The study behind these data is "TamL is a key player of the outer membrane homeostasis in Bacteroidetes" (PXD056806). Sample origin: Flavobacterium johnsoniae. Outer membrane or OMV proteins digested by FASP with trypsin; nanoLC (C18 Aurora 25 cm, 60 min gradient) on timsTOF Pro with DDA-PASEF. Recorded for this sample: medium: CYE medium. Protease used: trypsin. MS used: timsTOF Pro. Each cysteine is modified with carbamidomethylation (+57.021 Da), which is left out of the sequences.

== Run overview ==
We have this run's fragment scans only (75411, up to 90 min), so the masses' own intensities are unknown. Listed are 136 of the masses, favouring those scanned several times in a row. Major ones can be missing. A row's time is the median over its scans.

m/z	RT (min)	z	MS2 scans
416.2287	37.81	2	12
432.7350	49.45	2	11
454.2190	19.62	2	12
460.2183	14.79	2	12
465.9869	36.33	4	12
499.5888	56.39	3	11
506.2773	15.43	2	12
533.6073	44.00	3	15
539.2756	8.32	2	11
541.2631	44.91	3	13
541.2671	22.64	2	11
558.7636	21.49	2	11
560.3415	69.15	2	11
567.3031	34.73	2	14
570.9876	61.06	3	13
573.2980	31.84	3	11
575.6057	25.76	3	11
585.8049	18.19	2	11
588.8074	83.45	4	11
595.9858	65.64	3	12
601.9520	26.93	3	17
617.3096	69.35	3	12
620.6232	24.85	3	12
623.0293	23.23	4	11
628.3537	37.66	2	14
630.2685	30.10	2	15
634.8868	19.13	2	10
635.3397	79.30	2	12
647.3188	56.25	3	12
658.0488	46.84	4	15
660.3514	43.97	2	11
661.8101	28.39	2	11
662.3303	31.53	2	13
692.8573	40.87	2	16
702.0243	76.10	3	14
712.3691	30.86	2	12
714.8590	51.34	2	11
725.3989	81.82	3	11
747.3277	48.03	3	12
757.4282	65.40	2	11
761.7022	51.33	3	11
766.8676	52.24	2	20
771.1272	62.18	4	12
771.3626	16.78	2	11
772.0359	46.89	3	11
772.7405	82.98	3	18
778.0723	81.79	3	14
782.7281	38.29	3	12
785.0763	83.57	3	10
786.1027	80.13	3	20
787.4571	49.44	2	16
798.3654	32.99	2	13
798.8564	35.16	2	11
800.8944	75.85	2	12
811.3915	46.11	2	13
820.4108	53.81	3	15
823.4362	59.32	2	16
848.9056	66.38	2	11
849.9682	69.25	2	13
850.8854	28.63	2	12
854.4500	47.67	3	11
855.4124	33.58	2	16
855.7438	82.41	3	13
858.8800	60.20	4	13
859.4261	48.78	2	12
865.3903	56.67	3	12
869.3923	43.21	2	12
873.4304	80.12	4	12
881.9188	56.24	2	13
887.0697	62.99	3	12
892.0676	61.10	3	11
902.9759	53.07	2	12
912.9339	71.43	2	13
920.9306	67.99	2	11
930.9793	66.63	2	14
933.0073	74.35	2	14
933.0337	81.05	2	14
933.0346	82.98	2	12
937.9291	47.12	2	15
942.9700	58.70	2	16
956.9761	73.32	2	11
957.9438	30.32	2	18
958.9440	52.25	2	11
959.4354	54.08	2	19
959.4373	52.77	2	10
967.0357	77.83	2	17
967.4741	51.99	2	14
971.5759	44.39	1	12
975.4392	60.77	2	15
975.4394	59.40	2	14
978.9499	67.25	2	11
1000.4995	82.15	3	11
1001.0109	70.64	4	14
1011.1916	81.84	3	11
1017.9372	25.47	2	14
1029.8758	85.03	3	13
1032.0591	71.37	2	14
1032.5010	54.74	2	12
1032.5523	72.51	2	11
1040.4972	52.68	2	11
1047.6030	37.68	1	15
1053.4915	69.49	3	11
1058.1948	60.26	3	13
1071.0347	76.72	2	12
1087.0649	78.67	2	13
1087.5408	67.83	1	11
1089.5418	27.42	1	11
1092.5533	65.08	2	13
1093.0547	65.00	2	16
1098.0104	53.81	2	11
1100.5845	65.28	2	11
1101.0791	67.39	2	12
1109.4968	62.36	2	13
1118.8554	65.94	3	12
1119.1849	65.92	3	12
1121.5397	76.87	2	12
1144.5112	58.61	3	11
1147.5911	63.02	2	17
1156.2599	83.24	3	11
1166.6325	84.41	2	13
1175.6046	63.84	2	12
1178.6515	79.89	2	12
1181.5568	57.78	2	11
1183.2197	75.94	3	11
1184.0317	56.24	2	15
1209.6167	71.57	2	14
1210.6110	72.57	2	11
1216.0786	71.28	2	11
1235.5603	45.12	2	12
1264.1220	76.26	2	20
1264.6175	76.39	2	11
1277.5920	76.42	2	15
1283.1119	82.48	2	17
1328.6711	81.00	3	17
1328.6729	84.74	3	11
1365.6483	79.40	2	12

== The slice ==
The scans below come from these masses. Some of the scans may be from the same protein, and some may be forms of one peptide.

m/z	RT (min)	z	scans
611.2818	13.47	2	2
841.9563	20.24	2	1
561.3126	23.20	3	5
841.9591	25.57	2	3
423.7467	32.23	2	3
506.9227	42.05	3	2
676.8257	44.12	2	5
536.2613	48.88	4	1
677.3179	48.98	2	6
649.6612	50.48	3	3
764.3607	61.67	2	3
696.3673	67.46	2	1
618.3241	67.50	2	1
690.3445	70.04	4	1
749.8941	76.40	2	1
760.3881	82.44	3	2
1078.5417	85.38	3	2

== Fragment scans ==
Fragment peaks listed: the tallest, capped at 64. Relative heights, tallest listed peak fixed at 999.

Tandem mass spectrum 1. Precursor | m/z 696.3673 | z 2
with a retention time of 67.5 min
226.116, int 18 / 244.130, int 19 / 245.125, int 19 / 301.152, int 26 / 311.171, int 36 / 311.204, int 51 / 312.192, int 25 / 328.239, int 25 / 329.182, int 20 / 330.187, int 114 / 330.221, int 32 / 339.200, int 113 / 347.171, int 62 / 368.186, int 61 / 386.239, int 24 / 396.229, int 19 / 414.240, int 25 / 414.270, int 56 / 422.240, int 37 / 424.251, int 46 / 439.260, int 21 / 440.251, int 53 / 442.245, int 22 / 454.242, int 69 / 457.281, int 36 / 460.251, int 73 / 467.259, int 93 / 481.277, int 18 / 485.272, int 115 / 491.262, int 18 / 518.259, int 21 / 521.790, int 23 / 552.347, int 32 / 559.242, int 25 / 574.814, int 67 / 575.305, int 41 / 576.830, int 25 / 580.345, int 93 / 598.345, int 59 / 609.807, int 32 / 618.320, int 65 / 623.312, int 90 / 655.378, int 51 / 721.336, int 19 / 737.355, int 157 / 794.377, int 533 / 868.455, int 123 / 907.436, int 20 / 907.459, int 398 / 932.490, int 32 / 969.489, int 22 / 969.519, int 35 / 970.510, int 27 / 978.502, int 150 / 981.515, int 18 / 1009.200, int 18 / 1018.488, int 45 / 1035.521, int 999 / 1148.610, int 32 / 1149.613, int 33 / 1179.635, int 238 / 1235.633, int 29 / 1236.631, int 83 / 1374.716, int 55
Suggested sequence: GVSIGAIGNYIGDR
Estimated probability: 0.99
Other possibilities: n/a
Fragment assignments: 347.171 [y3], 460.251 [y4], 623.312 [y5], 737.355 [y6], 794.377 [y7], 907.459 [y8], 454.242 [y8 2+], 978.502 [y9], 1035.521 [y10], 518.259 [y10 2+], 1148.610 [y11], 574.814 [y11 2+], 1235.633 [y12], 618.320 [y12 2+], 244.130 [b3], 414.240 [b5], 485.272 [b6], 598.345 [b7], 655.378 [b8], 932.490 [b10], 442.245 [y4-H2O], 1018.488 [y10-NH3], 609.807 [y12-NH3 2+], 226.116 [b3-H2O], 339.200 [b4-H2O], 396.229 [b5-H2O], 467.259 [b6-H2O], 580.345 [b7-H2O], 386.239 [a5], 329.182 [internal SIGA], 1149.613 [y11 isotope]

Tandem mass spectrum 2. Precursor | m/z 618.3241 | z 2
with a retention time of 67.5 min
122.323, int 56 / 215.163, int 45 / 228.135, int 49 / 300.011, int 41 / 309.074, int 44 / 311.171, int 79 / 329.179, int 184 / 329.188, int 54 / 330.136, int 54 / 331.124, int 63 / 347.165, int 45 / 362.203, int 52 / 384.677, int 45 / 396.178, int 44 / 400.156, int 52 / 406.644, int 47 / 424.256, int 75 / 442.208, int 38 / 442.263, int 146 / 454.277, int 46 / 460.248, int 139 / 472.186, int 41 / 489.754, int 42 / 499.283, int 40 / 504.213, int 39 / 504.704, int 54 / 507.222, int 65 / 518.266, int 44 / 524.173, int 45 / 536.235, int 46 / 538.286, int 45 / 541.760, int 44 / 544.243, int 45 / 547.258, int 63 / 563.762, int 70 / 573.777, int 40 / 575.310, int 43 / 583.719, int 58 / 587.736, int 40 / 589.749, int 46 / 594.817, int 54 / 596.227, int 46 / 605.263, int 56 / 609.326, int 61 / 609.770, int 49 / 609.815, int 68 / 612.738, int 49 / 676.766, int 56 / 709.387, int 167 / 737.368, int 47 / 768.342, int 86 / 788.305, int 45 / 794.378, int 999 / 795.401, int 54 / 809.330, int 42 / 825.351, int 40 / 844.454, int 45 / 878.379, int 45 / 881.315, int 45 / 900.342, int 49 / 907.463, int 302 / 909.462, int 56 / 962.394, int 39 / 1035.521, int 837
Compared with scan 1, this peptide measures about 156.09 Da lighter. Recurring here: scan 1's y3, y4, y6, y7, y8, y10 and y10 2+. Shifted by that mass: scan 1's b6 to 329.179 (b4 here), b7 to 442.263 (b5 here), b8 to 499.283 (b6 here).
Suggested sequence: SIGAIGNYIGDR
Estimated probability: 0.99
Other possibilities: n/a
Fragment assignments: 347.165 [y3], 460.248 [y4], 737.368 [y6], 794.378 [y7], 907.463 [y8], 489.754 [y9 2+], 1035.521 [y10], 518.266 [y10 2+], 329.179 [b4], 442.263 [b5], 499.283 [b6], 330.136 [y3-NH3], 311.171 [b4-H2O], 424.256 [b5-H2O], 609.326 [p-H2O 2+], 609.815 [p-NH3 2+]

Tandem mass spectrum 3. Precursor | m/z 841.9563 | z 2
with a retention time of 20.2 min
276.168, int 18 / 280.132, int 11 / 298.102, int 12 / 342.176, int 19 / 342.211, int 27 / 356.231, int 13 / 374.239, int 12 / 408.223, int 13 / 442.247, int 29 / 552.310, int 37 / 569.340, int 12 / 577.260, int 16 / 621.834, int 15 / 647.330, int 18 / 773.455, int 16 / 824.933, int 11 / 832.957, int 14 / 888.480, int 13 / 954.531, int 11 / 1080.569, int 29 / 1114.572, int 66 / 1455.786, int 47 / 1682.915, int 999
Suggested sequence: VQNVKPEN[+0.9840]AVQTVGAK
Estimated probability: 0.98
Other possibilities: n/a
Fragment assignments: 374.239 [y4], 773.455 [y8], 888.480 [y9], 1114.572 [y11], 621.834 [y12 2+], 1455.786 [y14], 342.176 [b3], 569.340 [b5], 1080.569 [b10], 356.231 [y4-H2O], 552.310 [b5-NH3], 832.957 [p-H2O 2+], 1682.915 [p]

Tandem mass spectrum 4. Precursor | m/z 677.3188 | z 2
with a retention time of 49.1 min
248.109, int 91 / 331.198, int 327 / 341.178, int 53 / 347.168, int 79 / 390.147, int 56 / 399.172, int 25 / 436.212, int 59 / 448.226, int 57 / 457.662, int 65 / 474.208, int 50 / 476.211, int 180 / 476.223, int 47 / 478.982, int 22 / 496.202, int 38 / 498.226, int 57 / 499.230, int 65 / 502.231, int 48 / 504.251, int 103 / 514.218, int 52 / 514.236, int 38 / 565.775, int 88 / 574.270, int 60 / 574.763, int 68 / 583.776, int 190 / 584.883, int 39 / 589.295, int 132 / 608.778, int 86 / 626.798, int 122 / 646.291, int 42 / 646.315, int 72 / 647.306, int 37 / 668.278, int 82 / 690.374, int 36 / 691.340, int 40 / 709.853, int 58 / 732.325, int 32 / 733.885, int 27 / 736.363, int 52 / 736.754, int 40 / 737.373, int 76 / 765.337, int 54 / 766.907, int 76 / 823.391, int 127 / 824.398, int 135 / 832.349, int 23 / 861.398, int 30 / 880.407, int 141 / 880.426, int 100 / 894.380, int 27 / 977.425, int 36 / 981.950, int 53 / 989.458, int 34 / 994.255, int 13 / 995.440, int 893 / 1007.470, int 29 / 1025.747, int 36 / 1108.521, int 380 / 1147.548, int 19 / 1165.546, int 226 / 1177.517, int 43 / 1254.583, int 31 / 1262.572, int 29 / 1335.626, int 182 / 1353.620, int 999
Suggested sequence: TSGLN[+0.9840]GSFIEGDR
Estimated probability: 0.99
Other possibilities: n/a
Fragment assignments: 347.168 [y3], 476.211 [y4], 589.295 [y5], 736.363 [y6], 823.391 [y7], 880.407 [y8], 995.440 [y9], 498.226 [y9 2+], 1108.521 [y10], 1165.546 [y11], 626.798 [y12 2+], 765.337 [b8], 1007.470 [b10], 977.425 [y9-H2O], 1147.548 [y11-H2O], 574.270 [y11-H2O 2+], 574.763 [y11-NH3 2+], 341.178 [b4-H2O], 514.218 [b6-NH3], 861.398 [b9-NH3], 989.458 [b10-H2O], 1353.620 [p], 824.398 [y7 isotope]

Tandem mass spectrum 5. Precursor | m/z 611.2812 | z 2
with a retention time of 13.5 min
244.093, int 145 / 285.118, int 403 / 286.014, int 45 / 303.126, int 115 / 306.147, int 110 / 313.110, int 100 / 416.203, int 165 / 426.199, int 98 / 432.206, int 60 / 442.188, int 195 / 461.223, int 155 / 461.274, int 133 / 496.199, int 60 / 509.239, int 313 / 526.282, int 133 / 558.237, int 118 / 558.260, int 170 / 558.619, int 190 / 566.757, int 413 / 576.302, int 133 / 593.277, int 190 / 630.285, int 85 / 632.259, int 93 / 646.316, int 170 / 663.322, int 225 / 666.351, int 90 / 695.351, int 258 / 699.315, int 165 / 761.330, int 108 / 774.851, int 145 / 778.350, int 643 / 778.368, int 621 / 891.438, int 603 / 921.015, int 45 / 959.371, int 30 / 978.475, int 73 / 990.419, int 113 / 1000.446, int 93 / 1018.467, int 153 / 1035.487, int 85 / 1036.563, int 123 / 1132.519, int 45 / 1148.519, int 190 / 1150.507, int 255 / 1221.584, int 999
Suggested sequence: ADGSLN[+0.9840]SDTNVK
Estimated probability: 0.98
Other possibilities: n/a
Fragment assignments: 461.274 [y4], 576.302 [y5], 663.322 [y6], 778.350 [y7], 891.438 [y8], 978.475 [y9], 1035.487 [y10], 1150.507 [y11], 244.093 [b3], 646.316 [y6-NH3], 761.330 [y7-NH3], 1018.467 [y10-NH3], 509.239 [y10-H2O 2+], 1132.519 [y11-H2O], 566.757 [y11-H2O 2+], 313.110 [b4-H2O], 426.199 [b5-H2O], 959.371 [b10-NH3]

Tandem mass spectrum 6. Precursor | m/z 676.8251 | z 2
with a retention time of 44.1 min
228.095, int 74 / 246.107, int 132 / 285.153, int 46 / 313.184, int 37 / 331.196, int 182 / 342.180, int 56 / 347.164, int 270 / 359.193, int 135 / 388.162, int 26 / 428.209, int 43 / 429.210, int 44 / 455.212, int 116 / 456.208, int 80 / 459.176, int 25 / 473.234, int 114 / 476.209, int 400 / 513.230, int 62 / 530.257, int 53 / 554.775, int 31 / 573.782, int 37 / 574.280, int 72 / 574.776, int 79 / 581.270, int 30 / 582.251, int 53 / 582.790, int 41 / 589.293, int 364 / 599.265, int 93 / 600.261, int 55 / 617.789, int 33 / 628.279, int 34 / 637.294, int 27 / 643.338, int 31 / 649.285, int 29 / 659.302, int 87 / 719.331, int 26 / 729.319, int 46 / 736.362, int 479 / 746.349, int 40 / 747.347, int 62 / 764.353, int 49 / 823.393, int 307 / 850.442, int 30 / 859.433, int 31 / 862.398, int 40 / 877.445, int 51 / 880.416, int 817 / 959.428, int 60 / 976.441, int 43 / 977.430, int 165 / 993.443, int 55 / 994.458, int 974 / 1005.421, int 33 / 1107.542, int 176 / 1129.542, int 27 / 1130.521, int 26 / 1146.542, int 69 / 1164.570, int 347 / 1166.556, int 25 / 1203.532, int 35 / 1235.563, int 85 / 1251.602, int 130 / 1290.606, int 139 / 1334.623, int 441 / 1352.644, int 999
Relative to scan 4, this peptide measures about 0.99 Da lighter. Shared peaks include that scan's y3, y4, y5, y6, y7 and y8. Moved by the same mass: scan 4's b8 to 764.353, y9 to 994.458, y10 to 1107.542, y11 to 1164.570.
Suggested sequence: TSGLNGSFIEGDR
Estimated probability: 0.99
Other possibilities: n/a
Fragment assignments: 347.164 [y3], 476.209 [y4], 589.293 [y5], 736.362 [y6], 823.393 [y7], 880.416 [y8], 994.458 [y9], 1107.542 [y10], 1164.570 [y11], 582.790 [y11 2+], 1251.602 [y12], 246.107 [b3], 359.193 [b4], 473.234 [b5], 530.257 [b6], 764.353 [b8], 877.445 [b9], 719.331 [y6-NH3], 862.398 [y8-H2O], 976.441 [y9-H2O], 977.430 [y9-NH3], 1146.542 [y11-H2O], 573.782 [y11-H2O 2+], 617.789 [y12-NH3 2+], 228.095 [b3-H2O], 456.208 [b5-NH3], 513.230 [b6-NH3], 600.261 [b7-NH3], 746.349 [b8-H2O], 859.433 [b9-H2O], 331.196 [a4], 1352.644 [p], 285.153 [internal GLN], 342.180 [internal GLNG]

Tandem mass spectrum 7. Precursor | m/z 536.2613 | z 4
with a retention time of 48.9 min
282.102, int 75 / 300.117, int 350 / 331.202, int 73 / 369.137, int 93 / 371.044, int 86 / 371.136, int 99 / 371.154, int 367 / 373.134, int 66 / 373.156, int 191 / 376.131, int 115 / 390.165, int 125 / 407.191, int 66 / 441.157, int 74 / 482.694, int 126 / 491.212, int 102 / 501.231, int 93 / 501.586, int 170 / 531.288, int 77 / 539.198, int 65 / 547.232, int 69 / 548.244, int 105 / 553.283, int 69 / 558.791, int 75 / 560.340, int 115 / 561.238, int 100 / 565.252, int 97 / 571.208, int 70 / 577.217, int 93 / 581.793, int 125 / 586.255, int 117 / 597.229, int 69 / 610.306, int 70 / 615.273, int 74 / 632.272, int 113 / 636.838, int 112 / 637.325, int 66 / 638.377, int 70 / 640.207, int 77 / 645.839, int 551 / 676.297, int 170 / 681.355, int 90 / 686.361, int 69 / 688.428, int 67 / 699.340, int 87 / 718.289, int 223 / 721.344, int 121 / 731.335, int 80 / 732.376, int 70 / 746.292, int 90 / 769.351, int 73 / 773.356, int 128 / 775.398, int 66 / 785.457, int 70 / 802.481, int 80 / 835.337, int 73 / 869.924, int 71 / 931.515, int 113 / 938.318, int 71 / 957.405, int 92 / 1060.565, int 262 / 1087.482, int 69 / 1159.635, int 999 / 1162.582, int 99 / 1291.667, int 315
Suggested sequence: ESTAFNMAMVEENKGDLKK
Estimated probability: 0.90
Other possibilities: n/a
Fragment assignments: 560.340 [y5], 688.428 [y6], 802.481 [y7], 931.515 [y8], 1060.565 [y9], 1159.635 [y10], 645.839 [y11 2+], 681.355 [y12 2+], 785.457 [y7-NH3], 636.838 [y11-H2O 2+], 637.325 [y11-NH3 2+], 300.117 [b3-H2O], 371.154 [b4-H2O], 632.272 [b6-H2O], 835.337 [b8-NH3], 373.134 [internal EEN], 407.191 [internal STAF], 501.231 [internal EENK]

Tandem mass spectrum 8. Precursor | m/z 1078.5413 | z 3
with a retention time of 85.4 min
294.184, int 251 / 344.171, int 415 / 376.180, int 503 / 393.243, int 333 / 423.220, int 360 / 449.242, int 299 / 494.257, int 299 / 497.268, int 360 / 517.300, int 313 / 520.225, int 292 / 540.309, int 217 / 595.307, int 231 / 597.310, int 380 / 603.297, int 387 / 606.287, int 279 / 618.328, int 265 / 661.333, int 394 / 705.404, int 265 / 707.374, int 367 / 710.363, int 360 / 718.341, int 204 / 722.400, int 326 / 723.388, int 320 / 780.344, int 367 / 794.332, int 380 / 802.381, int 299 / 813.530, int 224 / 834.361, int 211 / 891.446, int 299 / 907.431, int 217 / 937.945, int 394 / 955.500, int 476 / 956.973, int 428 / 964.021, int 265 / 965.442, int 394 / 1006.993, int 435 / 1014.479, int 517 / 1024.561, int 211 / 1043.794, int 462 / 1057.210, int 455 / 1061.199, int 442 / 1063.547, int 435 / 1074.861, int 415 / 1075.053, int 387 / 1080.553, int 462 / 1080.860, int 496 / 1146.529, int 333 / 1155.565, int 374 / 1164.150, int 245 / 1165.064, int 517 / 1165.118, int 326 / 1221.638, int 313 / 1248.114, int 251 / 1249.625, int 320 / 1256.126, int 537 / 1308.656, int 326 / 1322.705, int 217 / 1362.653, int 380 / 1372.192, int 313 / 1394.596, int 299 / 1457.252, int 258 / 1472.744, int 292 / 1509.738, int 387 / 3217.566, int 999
Suggested sequence: TDFLEGMLSTNVTVYQIVNSNLAQTAEFK
Estimated probability: 0.90
Other possibilities: n/a
Fragment assignments: 294.184 [y2], 423.220 [y3], 494.257 [y4], 595.307 [y5], 661.333 [y12 2+], 606.287 [b5], 794.332 [b7], 907.431 [b8], 603.297 [y11-NH3 2+], 1155.565 [y21-NH3 2+]

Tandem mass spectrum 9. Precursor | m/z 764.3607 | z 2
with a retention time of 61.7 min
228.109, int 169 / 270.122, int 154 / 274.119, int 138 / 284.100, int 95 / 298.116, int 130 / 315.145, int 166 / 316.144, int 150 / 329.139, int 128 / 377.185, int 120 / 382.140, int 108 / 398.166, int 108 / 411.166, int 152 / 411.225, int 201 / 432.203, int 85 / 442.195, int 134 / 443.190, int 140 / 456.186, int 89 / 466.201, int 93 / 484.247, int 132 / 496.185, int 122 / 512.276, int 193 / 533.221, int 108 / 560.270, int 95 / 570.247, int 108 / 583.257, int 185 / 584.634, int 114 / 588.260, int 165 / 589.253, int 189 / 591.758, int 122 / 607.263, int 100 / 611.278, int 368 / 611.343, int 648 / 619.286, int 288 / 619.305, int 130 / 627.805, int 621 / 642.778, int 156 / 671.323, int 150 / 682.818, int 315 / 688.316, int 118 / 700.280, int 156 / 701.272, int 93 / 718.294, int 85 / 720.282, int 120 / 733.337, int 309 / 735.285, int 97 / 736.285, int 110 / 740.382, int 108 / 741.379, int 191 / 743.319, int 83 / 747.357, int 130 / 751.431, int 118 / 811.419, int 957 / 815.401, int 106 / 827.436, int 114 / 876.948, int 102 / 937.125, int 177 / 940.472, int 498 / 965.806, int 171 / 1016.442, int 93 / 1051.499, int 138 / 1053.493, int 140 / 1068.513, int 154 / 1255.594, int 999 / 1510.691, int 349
Suggested sequence: WSWQEAEVTTYK
Estimated probability: 0.99
Other possibilities: n/a
Fragment assignments: 411.225 [y3], 512.276 [y4], 611.343 [y5], 740.382 [y6], 811.419 [y7], 940.472 [y8], 1068.513 [y9], 627.805 [y10 2+], 671.323 [y11 2+], 274.119 [b2], 588.260 [b4], 1016.442 [b8], 1051.499 [y9-NH3], 619.286 [y10-NH3 2+], 442.195 [b3-H2O], 570.247 [b4-H2O], 700.280 [b5-NH3], 432.203 [a3]

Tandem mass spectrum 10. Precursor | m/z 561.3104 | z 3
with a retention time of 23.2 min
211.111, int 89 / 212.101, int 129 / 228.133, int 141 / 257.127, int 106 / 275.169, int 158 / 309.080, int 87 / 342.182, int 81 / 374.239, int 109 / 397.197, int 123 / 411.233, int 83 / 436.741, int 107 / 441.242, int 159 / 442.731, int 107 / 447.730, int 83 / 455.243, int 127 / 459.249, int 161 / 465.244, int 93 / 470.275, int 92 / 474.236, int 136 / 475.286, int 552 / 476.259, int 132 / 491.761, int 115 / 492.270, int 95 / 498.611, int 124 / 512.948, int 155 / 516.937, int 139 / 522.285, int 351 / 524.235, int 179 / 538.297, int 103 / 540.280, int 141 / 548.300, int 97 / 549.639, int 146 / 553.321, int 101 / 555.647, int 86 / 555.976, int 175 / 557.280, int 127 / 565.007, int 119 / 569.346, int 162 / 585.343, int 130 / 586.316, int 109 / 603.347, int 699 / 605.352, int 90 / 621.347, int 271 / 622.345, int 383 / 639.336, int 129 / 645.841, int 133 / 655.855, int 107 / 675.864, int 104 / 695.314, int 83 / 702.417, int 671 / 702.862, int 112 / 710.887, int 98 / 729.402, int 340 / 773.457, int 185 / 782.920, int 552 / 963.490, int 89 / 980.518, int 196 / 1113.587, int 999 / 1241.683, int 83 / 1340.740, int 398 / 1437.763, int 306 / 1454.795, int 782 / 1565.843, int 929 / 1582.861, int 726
Against scan 3, this peptide measures about 0.99 Da lighter. Recurring here: that scan's b3, b5, y4 and y8. Shifted by that mass, divided by the ion's charge: that scan's y11 to 1113.587, y12 2+ to 621.347, y14 to 1454.795.
Suggested sequence: VQNVKPENAVQTVGAK
Estimated probability: 0.99
Other possibilities: n/a
Fragment assignments: 275.169 [y3], 374.239 [y4], 475.286 [y5], 603.347 [y6], 702.417 [y7], 773.457 [y8], 1113.587 [y11], 1241.683 [y12], 621.347 [y12 2+], 1340.740 [y13], 1454.795 [y14], 1582.861 [y15], 228.133 [b2], 342.182 [b3], 441.242 [b4], 569.346 [b5], 455.243 [b8 2+], 980.518 [b9], 585.343 [y6-H2O], 586.316 [y6-NH3], 548.300 [y11-H2O 2+], 1437.763 [y14-NH3], 1565.843 [y15-NH3], 782.920 [y15-H2O 2+], 211.111 [b2-NH3], 963.490 [b9-NH3], 645.841 [b12-H2O 2+], 555.647 [p-NH3 3+], 470.275 [internal QNVK]

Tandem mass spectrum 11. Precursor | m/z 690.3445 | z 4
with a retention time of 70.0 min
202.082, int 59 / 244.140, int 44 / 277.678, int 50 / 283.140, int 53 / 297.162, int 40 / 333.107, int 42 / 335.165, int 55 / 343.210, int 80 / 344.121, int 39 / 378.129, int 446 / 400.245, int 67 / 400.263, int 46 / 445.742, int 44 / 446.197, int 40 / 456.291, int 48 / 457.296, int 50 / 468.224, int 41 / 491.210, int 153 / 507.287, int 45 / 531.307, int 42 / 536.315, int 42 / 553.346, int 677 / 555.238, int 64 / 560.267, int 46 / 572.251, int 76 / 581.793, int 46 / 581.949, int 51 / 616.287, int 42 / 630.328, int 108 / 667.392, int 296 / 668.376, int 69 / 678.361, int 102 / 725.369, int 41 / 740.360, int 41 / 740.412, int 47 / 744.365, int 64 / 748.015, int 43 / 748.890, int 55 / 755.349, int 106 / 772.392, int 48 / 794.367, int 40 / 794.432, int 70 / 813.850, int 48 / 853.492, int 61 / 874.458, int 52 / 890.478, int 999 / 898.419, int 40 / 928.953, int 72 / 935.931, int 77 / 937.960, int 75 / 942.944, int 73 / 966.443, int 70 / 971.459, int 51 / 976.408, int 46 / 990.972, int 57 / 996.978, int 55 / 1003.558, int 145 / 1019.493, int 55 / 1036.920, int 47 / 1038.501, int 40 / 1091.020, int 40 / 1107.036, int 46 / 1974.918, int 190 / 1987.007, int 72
Suggested sequence: LSNITNELNYTVHENYSVNPIAPR
Estimated probability: 0.90
Other possibilities: n/a
Fragment assignments: 343.210 [y3], 456.291 [y4], 553.346 [y5], 667.392 [y6], 853.492 [y8], 630.328 [y11 2+], 1987.007 [y17], 772.392 [b7], 996.978 [b17 2+], 536.315 [y5-NH3], 928.953 [y16-NH3 2+], 1107.036 [y19-NH3 2+], 755.349 [b7-NH3], 1974.918 [b17-H2O]

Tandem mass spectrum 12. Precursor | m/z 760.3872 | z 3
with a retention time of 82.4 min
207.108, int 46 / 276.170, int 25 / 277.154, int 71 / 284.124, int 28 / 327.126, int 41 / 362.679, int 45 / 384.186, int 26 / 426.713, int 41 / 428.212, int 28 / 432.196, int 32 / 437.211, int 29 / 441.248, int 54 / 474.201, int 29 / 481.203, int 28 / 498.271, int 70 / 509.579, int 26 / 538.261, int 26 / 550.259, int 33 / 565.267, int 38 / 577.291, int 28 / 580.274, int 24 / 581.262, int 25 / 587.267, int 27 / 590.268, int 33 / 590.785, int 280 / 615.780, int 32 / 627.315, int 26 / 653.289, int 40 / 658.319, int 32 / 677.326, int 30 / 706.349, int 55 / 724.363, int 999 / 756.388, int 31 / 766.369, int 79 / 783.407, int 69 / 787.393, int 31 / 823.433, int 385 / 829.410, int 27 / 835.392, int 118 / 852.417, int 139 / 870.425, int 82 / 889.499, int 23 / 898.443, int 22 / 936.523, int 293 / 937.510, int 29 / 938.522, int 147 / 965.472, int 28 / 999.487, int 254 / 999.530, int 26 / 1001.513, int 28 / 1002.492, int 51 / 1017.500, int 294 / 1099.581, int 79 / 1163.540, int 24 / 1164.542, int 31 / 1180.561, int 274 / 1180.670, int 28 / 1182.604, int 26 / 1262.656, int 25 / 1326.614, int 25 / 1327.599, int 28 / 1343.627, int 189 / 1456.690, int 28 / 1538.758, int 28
Suggested sequence: TPANTANLSFYYLVPEGFFK
Estimated probability: 0.99
Other possibilities: n/a
Fragment assignments: 441.248 [y3], 498.271 [y4], 627.315 [y5], 724.363 [y6], 823.433 [y7], 936.523 [y8], 1099.581 [y9], 1262.656 [y10], 384.186 [b4], 783.407 [b8], 870.425 [b9], 1017.500 [b10], 1180.561 [b11], 1343.627 [b12], 1456.690 [b13], 276.170 [y2-H2O], 277.154 [y2-NH3], 706.349 [y6-H2O], 538.261 [b6-H2O], 653.289 [b7-NH3], 766.369 [b8-NH3], 852.417 [b9-H2O], 999.487 [b10-H2O], 1163.540 [b11-NH3], 1326.614 [b12-NH3], 1538.758 [b14-NH3], 284.124 [internal PEG], 474.201 [internal FYY], 1164.542 [b11-NH3 isotope]

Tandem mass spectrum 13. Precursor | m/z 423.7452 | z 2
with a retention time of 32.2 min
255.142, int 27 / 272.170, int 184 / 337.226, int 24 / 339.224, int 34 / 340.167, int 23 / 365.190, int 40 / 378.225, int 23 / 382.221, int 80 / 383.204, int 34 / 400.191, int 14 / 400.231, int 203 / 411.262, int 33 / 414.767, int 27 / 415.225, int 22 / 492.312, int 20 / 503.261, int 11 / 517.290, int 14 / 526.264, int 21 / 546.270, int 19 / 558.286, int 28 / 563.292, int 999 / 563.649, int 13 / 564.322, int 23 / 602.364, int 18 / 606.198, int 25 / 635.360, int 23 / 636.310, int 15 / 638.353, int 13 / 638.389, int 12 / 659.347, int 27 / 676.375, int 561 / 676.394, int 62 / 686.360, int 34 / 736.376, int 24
Suggested sequence: GLIYQPR
Estimated probability: 0.99
Other possibilities: n/a
Fragment assignments: 272.170 [y2], 400.231 [y3], 563.292 [y4], 676.375 [y5], 255.142 [y2-NH3], 382.221 [y3-H2O], 383.204 [y3-NH3], 546.270 [y4-NH3], 659.347 [y5-NH3], 558.286 [b5-NH3], 415.225 [p-NH3 2+]

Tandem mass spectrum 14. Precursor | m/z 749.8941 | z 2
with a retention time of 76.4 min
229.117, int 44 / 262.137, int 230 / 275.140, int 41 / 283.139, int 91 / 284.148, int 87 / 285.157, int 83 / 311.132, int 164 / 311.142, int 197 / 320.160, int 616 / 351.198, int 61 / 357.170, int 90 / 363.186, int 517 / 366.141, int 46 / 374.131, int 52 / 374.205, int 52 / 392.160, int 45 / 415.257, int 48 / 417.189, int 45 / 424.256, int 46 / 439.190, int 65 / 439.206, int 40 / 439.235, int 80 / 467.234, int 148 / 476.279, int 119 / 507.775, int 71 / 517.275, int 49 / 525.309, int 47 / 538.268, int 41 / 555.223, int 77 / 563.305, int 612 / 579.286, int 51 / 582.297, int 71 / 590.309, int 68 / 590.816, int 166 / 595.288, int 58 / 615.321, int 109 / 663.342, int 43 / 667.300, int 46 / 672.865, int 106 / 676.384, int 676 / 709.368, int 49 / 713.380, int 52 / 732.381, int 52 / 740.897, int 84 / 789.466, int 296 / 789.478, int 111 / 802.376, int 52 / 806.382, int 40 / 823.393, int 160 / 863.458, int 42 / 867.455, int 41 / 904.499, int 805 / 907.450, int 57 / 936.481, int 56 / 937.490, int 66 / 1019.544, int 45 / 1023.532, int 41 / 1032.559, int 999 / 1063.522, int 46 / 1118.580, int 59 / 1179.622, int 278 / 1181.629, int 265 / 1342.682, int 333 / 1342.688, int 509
Suggested sequence: GVYFQDLISITDK
Estimated probability: 0.99
Other possibilities: n/a
Fragment assignments: 262.137 [y2], 363.186 [y3], 476.279 [y4], 563.305 [y5], 676.384 [y6], 789.466 [y7], 904.499 [y8], 1032.559 [y9], 1179.622 [y10], 590.309 [y10 2+], 1342.688 [y11], 320.160 [b3], 467.234 [b4], 595.288 [b5], 823.393 [b7], 936.481 [b8], 1023.532 [b9], 507.775 [y9-H2O 2+], 663.342 [y11-NH3 2+], 806.382 [b7-NH3], 1118.580 [b10-H2O], 439.235 [a4], 740.897 [p-H2O 2+], 229.117 [internal DL], 415.257 [internal ISIT], 538.268 [internal VYFQ], 937.490 [b8 isotope]

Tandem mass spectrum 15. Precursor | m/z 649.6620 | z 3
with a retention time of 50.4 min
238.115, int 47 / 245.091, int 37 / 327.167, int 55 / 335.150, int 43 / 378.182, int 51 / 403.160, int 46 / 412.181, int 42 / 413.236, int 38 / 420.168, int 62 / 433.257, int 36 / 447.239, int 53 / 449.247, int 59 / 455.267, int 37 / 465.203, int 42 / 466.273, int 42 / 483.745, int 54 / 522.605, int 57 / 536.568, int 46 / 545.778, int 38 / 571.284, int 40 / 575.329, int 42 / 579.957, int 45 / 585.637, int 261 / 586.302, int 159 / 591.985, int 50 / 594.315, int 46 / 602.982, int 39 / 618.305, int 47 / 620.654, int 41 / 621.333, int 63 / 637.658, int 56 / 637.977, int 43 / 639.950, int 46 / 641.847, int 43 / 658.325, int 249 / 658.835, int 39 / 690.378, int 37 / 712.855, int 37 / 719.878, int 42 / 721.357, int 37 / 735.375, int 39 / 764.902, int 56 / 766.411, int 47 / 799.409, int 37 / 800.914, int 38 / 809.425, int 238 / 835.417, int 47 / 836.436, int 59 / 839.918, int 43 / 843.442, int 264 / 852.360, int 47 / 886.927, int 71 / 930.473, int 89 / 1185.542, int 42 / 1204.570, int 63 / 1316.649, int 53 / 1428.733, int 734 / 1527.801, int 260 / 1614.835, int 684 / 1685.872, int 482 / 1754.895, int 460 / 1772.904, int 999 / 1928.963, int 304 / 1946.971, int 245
Suggested sequence: SSSASVLLNHDFNKNWK
Estimated probability: 0.99
Other possibilities: n/a
Fragment assignments: 447.239 [y3], 575.329 [y4], 836.436 [y6], 658.325 [y10 2+], 1428.733 [y11], 1527.801 [y12], 1614.835 [y13], 1685.872 [y14], 843.442 [y14 2+], 1772.904 [y15], 930.473 [y16 2+], 620.654 [y16 3+], 420.168 [b5], 1185.542 [y9-NH3], 799.409 [y13-NH3 2+], 1754.895 [y15-H2O], 1946.971 [p]

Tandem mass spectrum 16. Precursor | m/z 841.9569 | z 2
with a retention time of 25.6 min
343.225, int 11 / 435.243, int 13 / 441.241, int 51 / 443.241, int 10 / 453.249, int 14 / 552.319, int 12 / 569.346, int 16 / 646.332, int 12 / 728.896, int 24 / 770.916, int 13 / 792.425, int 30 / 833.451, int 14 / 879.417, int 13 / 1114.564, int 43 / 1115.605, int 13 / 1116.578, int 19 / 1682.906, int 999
Suggested sequence: VQNVKPENAVQ[+0.9840]TVGAK
Estimated probability: 0.30
Other possibilities: VQNVKPEN[+0.9840]AVQTVGAK, probability 0.25
Fragment assignments (first sequence): 1114.564 [y11], 792.425 [y15 2+], 441.241 [b4], 569.346 [b5], 552.319 [b5-NH3], 646.332 [b12-H2O 2+], 833.451 [p-NH3 2+], 1682.906 [p]

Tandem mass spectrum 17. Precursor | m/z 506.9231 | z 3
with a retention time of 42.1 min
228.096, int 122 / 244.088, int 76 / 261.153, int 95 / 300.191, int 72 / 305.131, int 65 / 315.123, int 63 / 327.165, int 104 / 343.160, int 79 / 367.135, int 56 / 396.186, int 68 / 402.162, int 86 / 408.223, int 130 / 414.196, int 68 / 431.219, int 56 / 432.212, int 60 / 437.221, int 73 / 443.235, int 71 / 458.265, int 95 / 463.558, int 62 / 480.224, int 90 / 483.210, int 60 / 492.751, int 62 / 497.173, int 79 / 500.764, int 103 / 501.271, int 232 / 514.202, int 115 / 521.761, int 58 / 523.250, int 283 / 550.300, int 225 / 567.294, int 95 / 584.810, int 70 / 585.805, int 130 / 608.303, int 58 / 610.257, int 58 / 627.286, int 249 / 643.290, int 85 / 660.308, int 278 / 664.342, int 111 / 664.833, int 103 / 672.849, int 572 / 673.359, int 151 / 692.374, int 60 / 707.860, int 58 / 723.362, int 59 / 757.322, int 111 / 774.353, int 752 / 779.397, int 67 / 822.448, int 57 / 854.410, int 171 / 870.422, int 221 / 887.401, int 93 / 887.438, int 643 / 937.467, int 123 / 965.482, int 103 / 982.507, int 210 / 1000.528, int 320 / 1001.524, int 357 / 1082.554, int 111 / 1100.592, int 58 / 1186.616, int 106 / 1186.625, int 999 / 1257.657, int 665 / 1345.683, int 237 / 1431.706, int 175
Against scan 15, the neutral mass is about 428.22 Da lighter. Shifted by that mass: scan 15's y6 to 408.223 (y3 here), y11 to 1000.528 (y8 here), y13 to 1186.625 (y10 here), y14 to 1257.657 (y11 here).
Suggested sequence: SSSASVLLNHDFNK
Estimated probability: 0.99
Other possibilities: n/a
Fragment assignments: 261.153 [y2], 408.223 [y3], 523.250 [y4], 660.308 [y5], 774.353 [y6], 887.438 [y7], 1000.528 [y8], 500.764 [y8 2+], 550.300 [y9 2+], 1186.625 [y10], 1257.657 [y11], 672.849 [y12 2+], 1431.706 [y13], 643.290 [y5-NH3], 757.322 [y6-NH3], 870.422 [y7-NH3], 982.507 [y8-H2O], 1082.554 [y9-NH3], 584.810 [y10-H2O 2+], 664.342 [y12-NH3 2+], 707.860 [y13-NH3 2+], 402.162 [b5-H2O], 300.191 [internal SVL], 367.135 [internal NHD], 514.202 [internal NHDF], 1001.524 [y8 isotope]

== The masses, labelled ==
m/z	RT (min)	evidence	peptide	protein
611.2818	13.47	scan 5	ADGSLN[+0.9840]SDTNVK	TonB-dependent siderophore receptor (A5FHK7)
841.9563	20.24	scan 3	VQNVKPEN[+0.9840]AVQTVGAK	TonB-dependent siderophore receptor (A5FHK7)
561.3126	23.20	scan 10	VQNVKPENAVQTVGAK	TonB-dependent siderophore receptor (A5FHK7)
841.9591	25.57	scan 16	VQNVKPENAVQ[+0.9840]TVGAK (only a guess)	TonB-dependent siderophore receptor (A5FHK7), if the peptide is right
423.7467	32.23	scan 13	GLIYQPR	TonB-dependent siderophore receptor (A5FHK7)
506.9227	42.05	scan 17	SSSASVLLNHDFNK	TonB-dependent siderophore receptor (A5FHK7)
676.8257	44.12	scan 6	TSGLNGSFIEGDR	TonB-dependent siderophore receptor (A5FHK7)
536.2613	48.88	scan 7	ESTAFNMAMVEENKGDLKK	histidine kinase (A0A1M5GP24)
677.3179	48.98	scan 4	TSGLN[+0.9840]GSFIEGDR	TonB-dependent siderophore receptor (A5FHK7)
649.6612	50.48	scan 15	SSSASVLLNHDFNKNWK	TonB-dependent siderophore receptor (A5FHK7)
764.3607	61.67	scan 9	WSWQEAEVTTYK	TonB-dependent siderophore receptor (A5FHK7)
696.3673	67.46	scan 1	GVSIGAIGNYIGDR	TonB-dependent siderophore receptor (A5FHK7)
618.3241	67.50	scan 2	SIGAIGNYIGDR	TonB-dependent siderophore receptor (A5FHK7)
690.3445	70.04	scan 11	LSNITNELNYTVHENYSVNPIAPR	TonB-dependent siderophore receptor (A5FHK7)
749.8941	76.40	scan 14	GVYFQDLISITDK	TonB-dependent siderophore receptor (A5FHK7)
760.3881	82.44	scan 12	TPANTANLSFYYLVPEGFFK	TonB-dependent siderophore receptor (A5FHK7)
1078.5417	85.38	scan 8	TDFLEGMLSTNVTVYQIVNSNLAQTAEFK	TonB-dependent siderophore receptor (A5FHK7)

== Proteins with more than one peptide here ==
- Scans 1, 2, 3, 4, 5, 6, 8, 9, 10, 11, 12, 13, 14, 15 and 17: 13 peptides of TonB-dependent siderophore receptor (Fjoh_2280, A5FHK7). These scans cover residues 286-302, 421-433, 442-453, 460-475, 486-492, 532-572, 611-623, 627-660 and 709-732 of its 742 residues. Scan 16 may belong here too.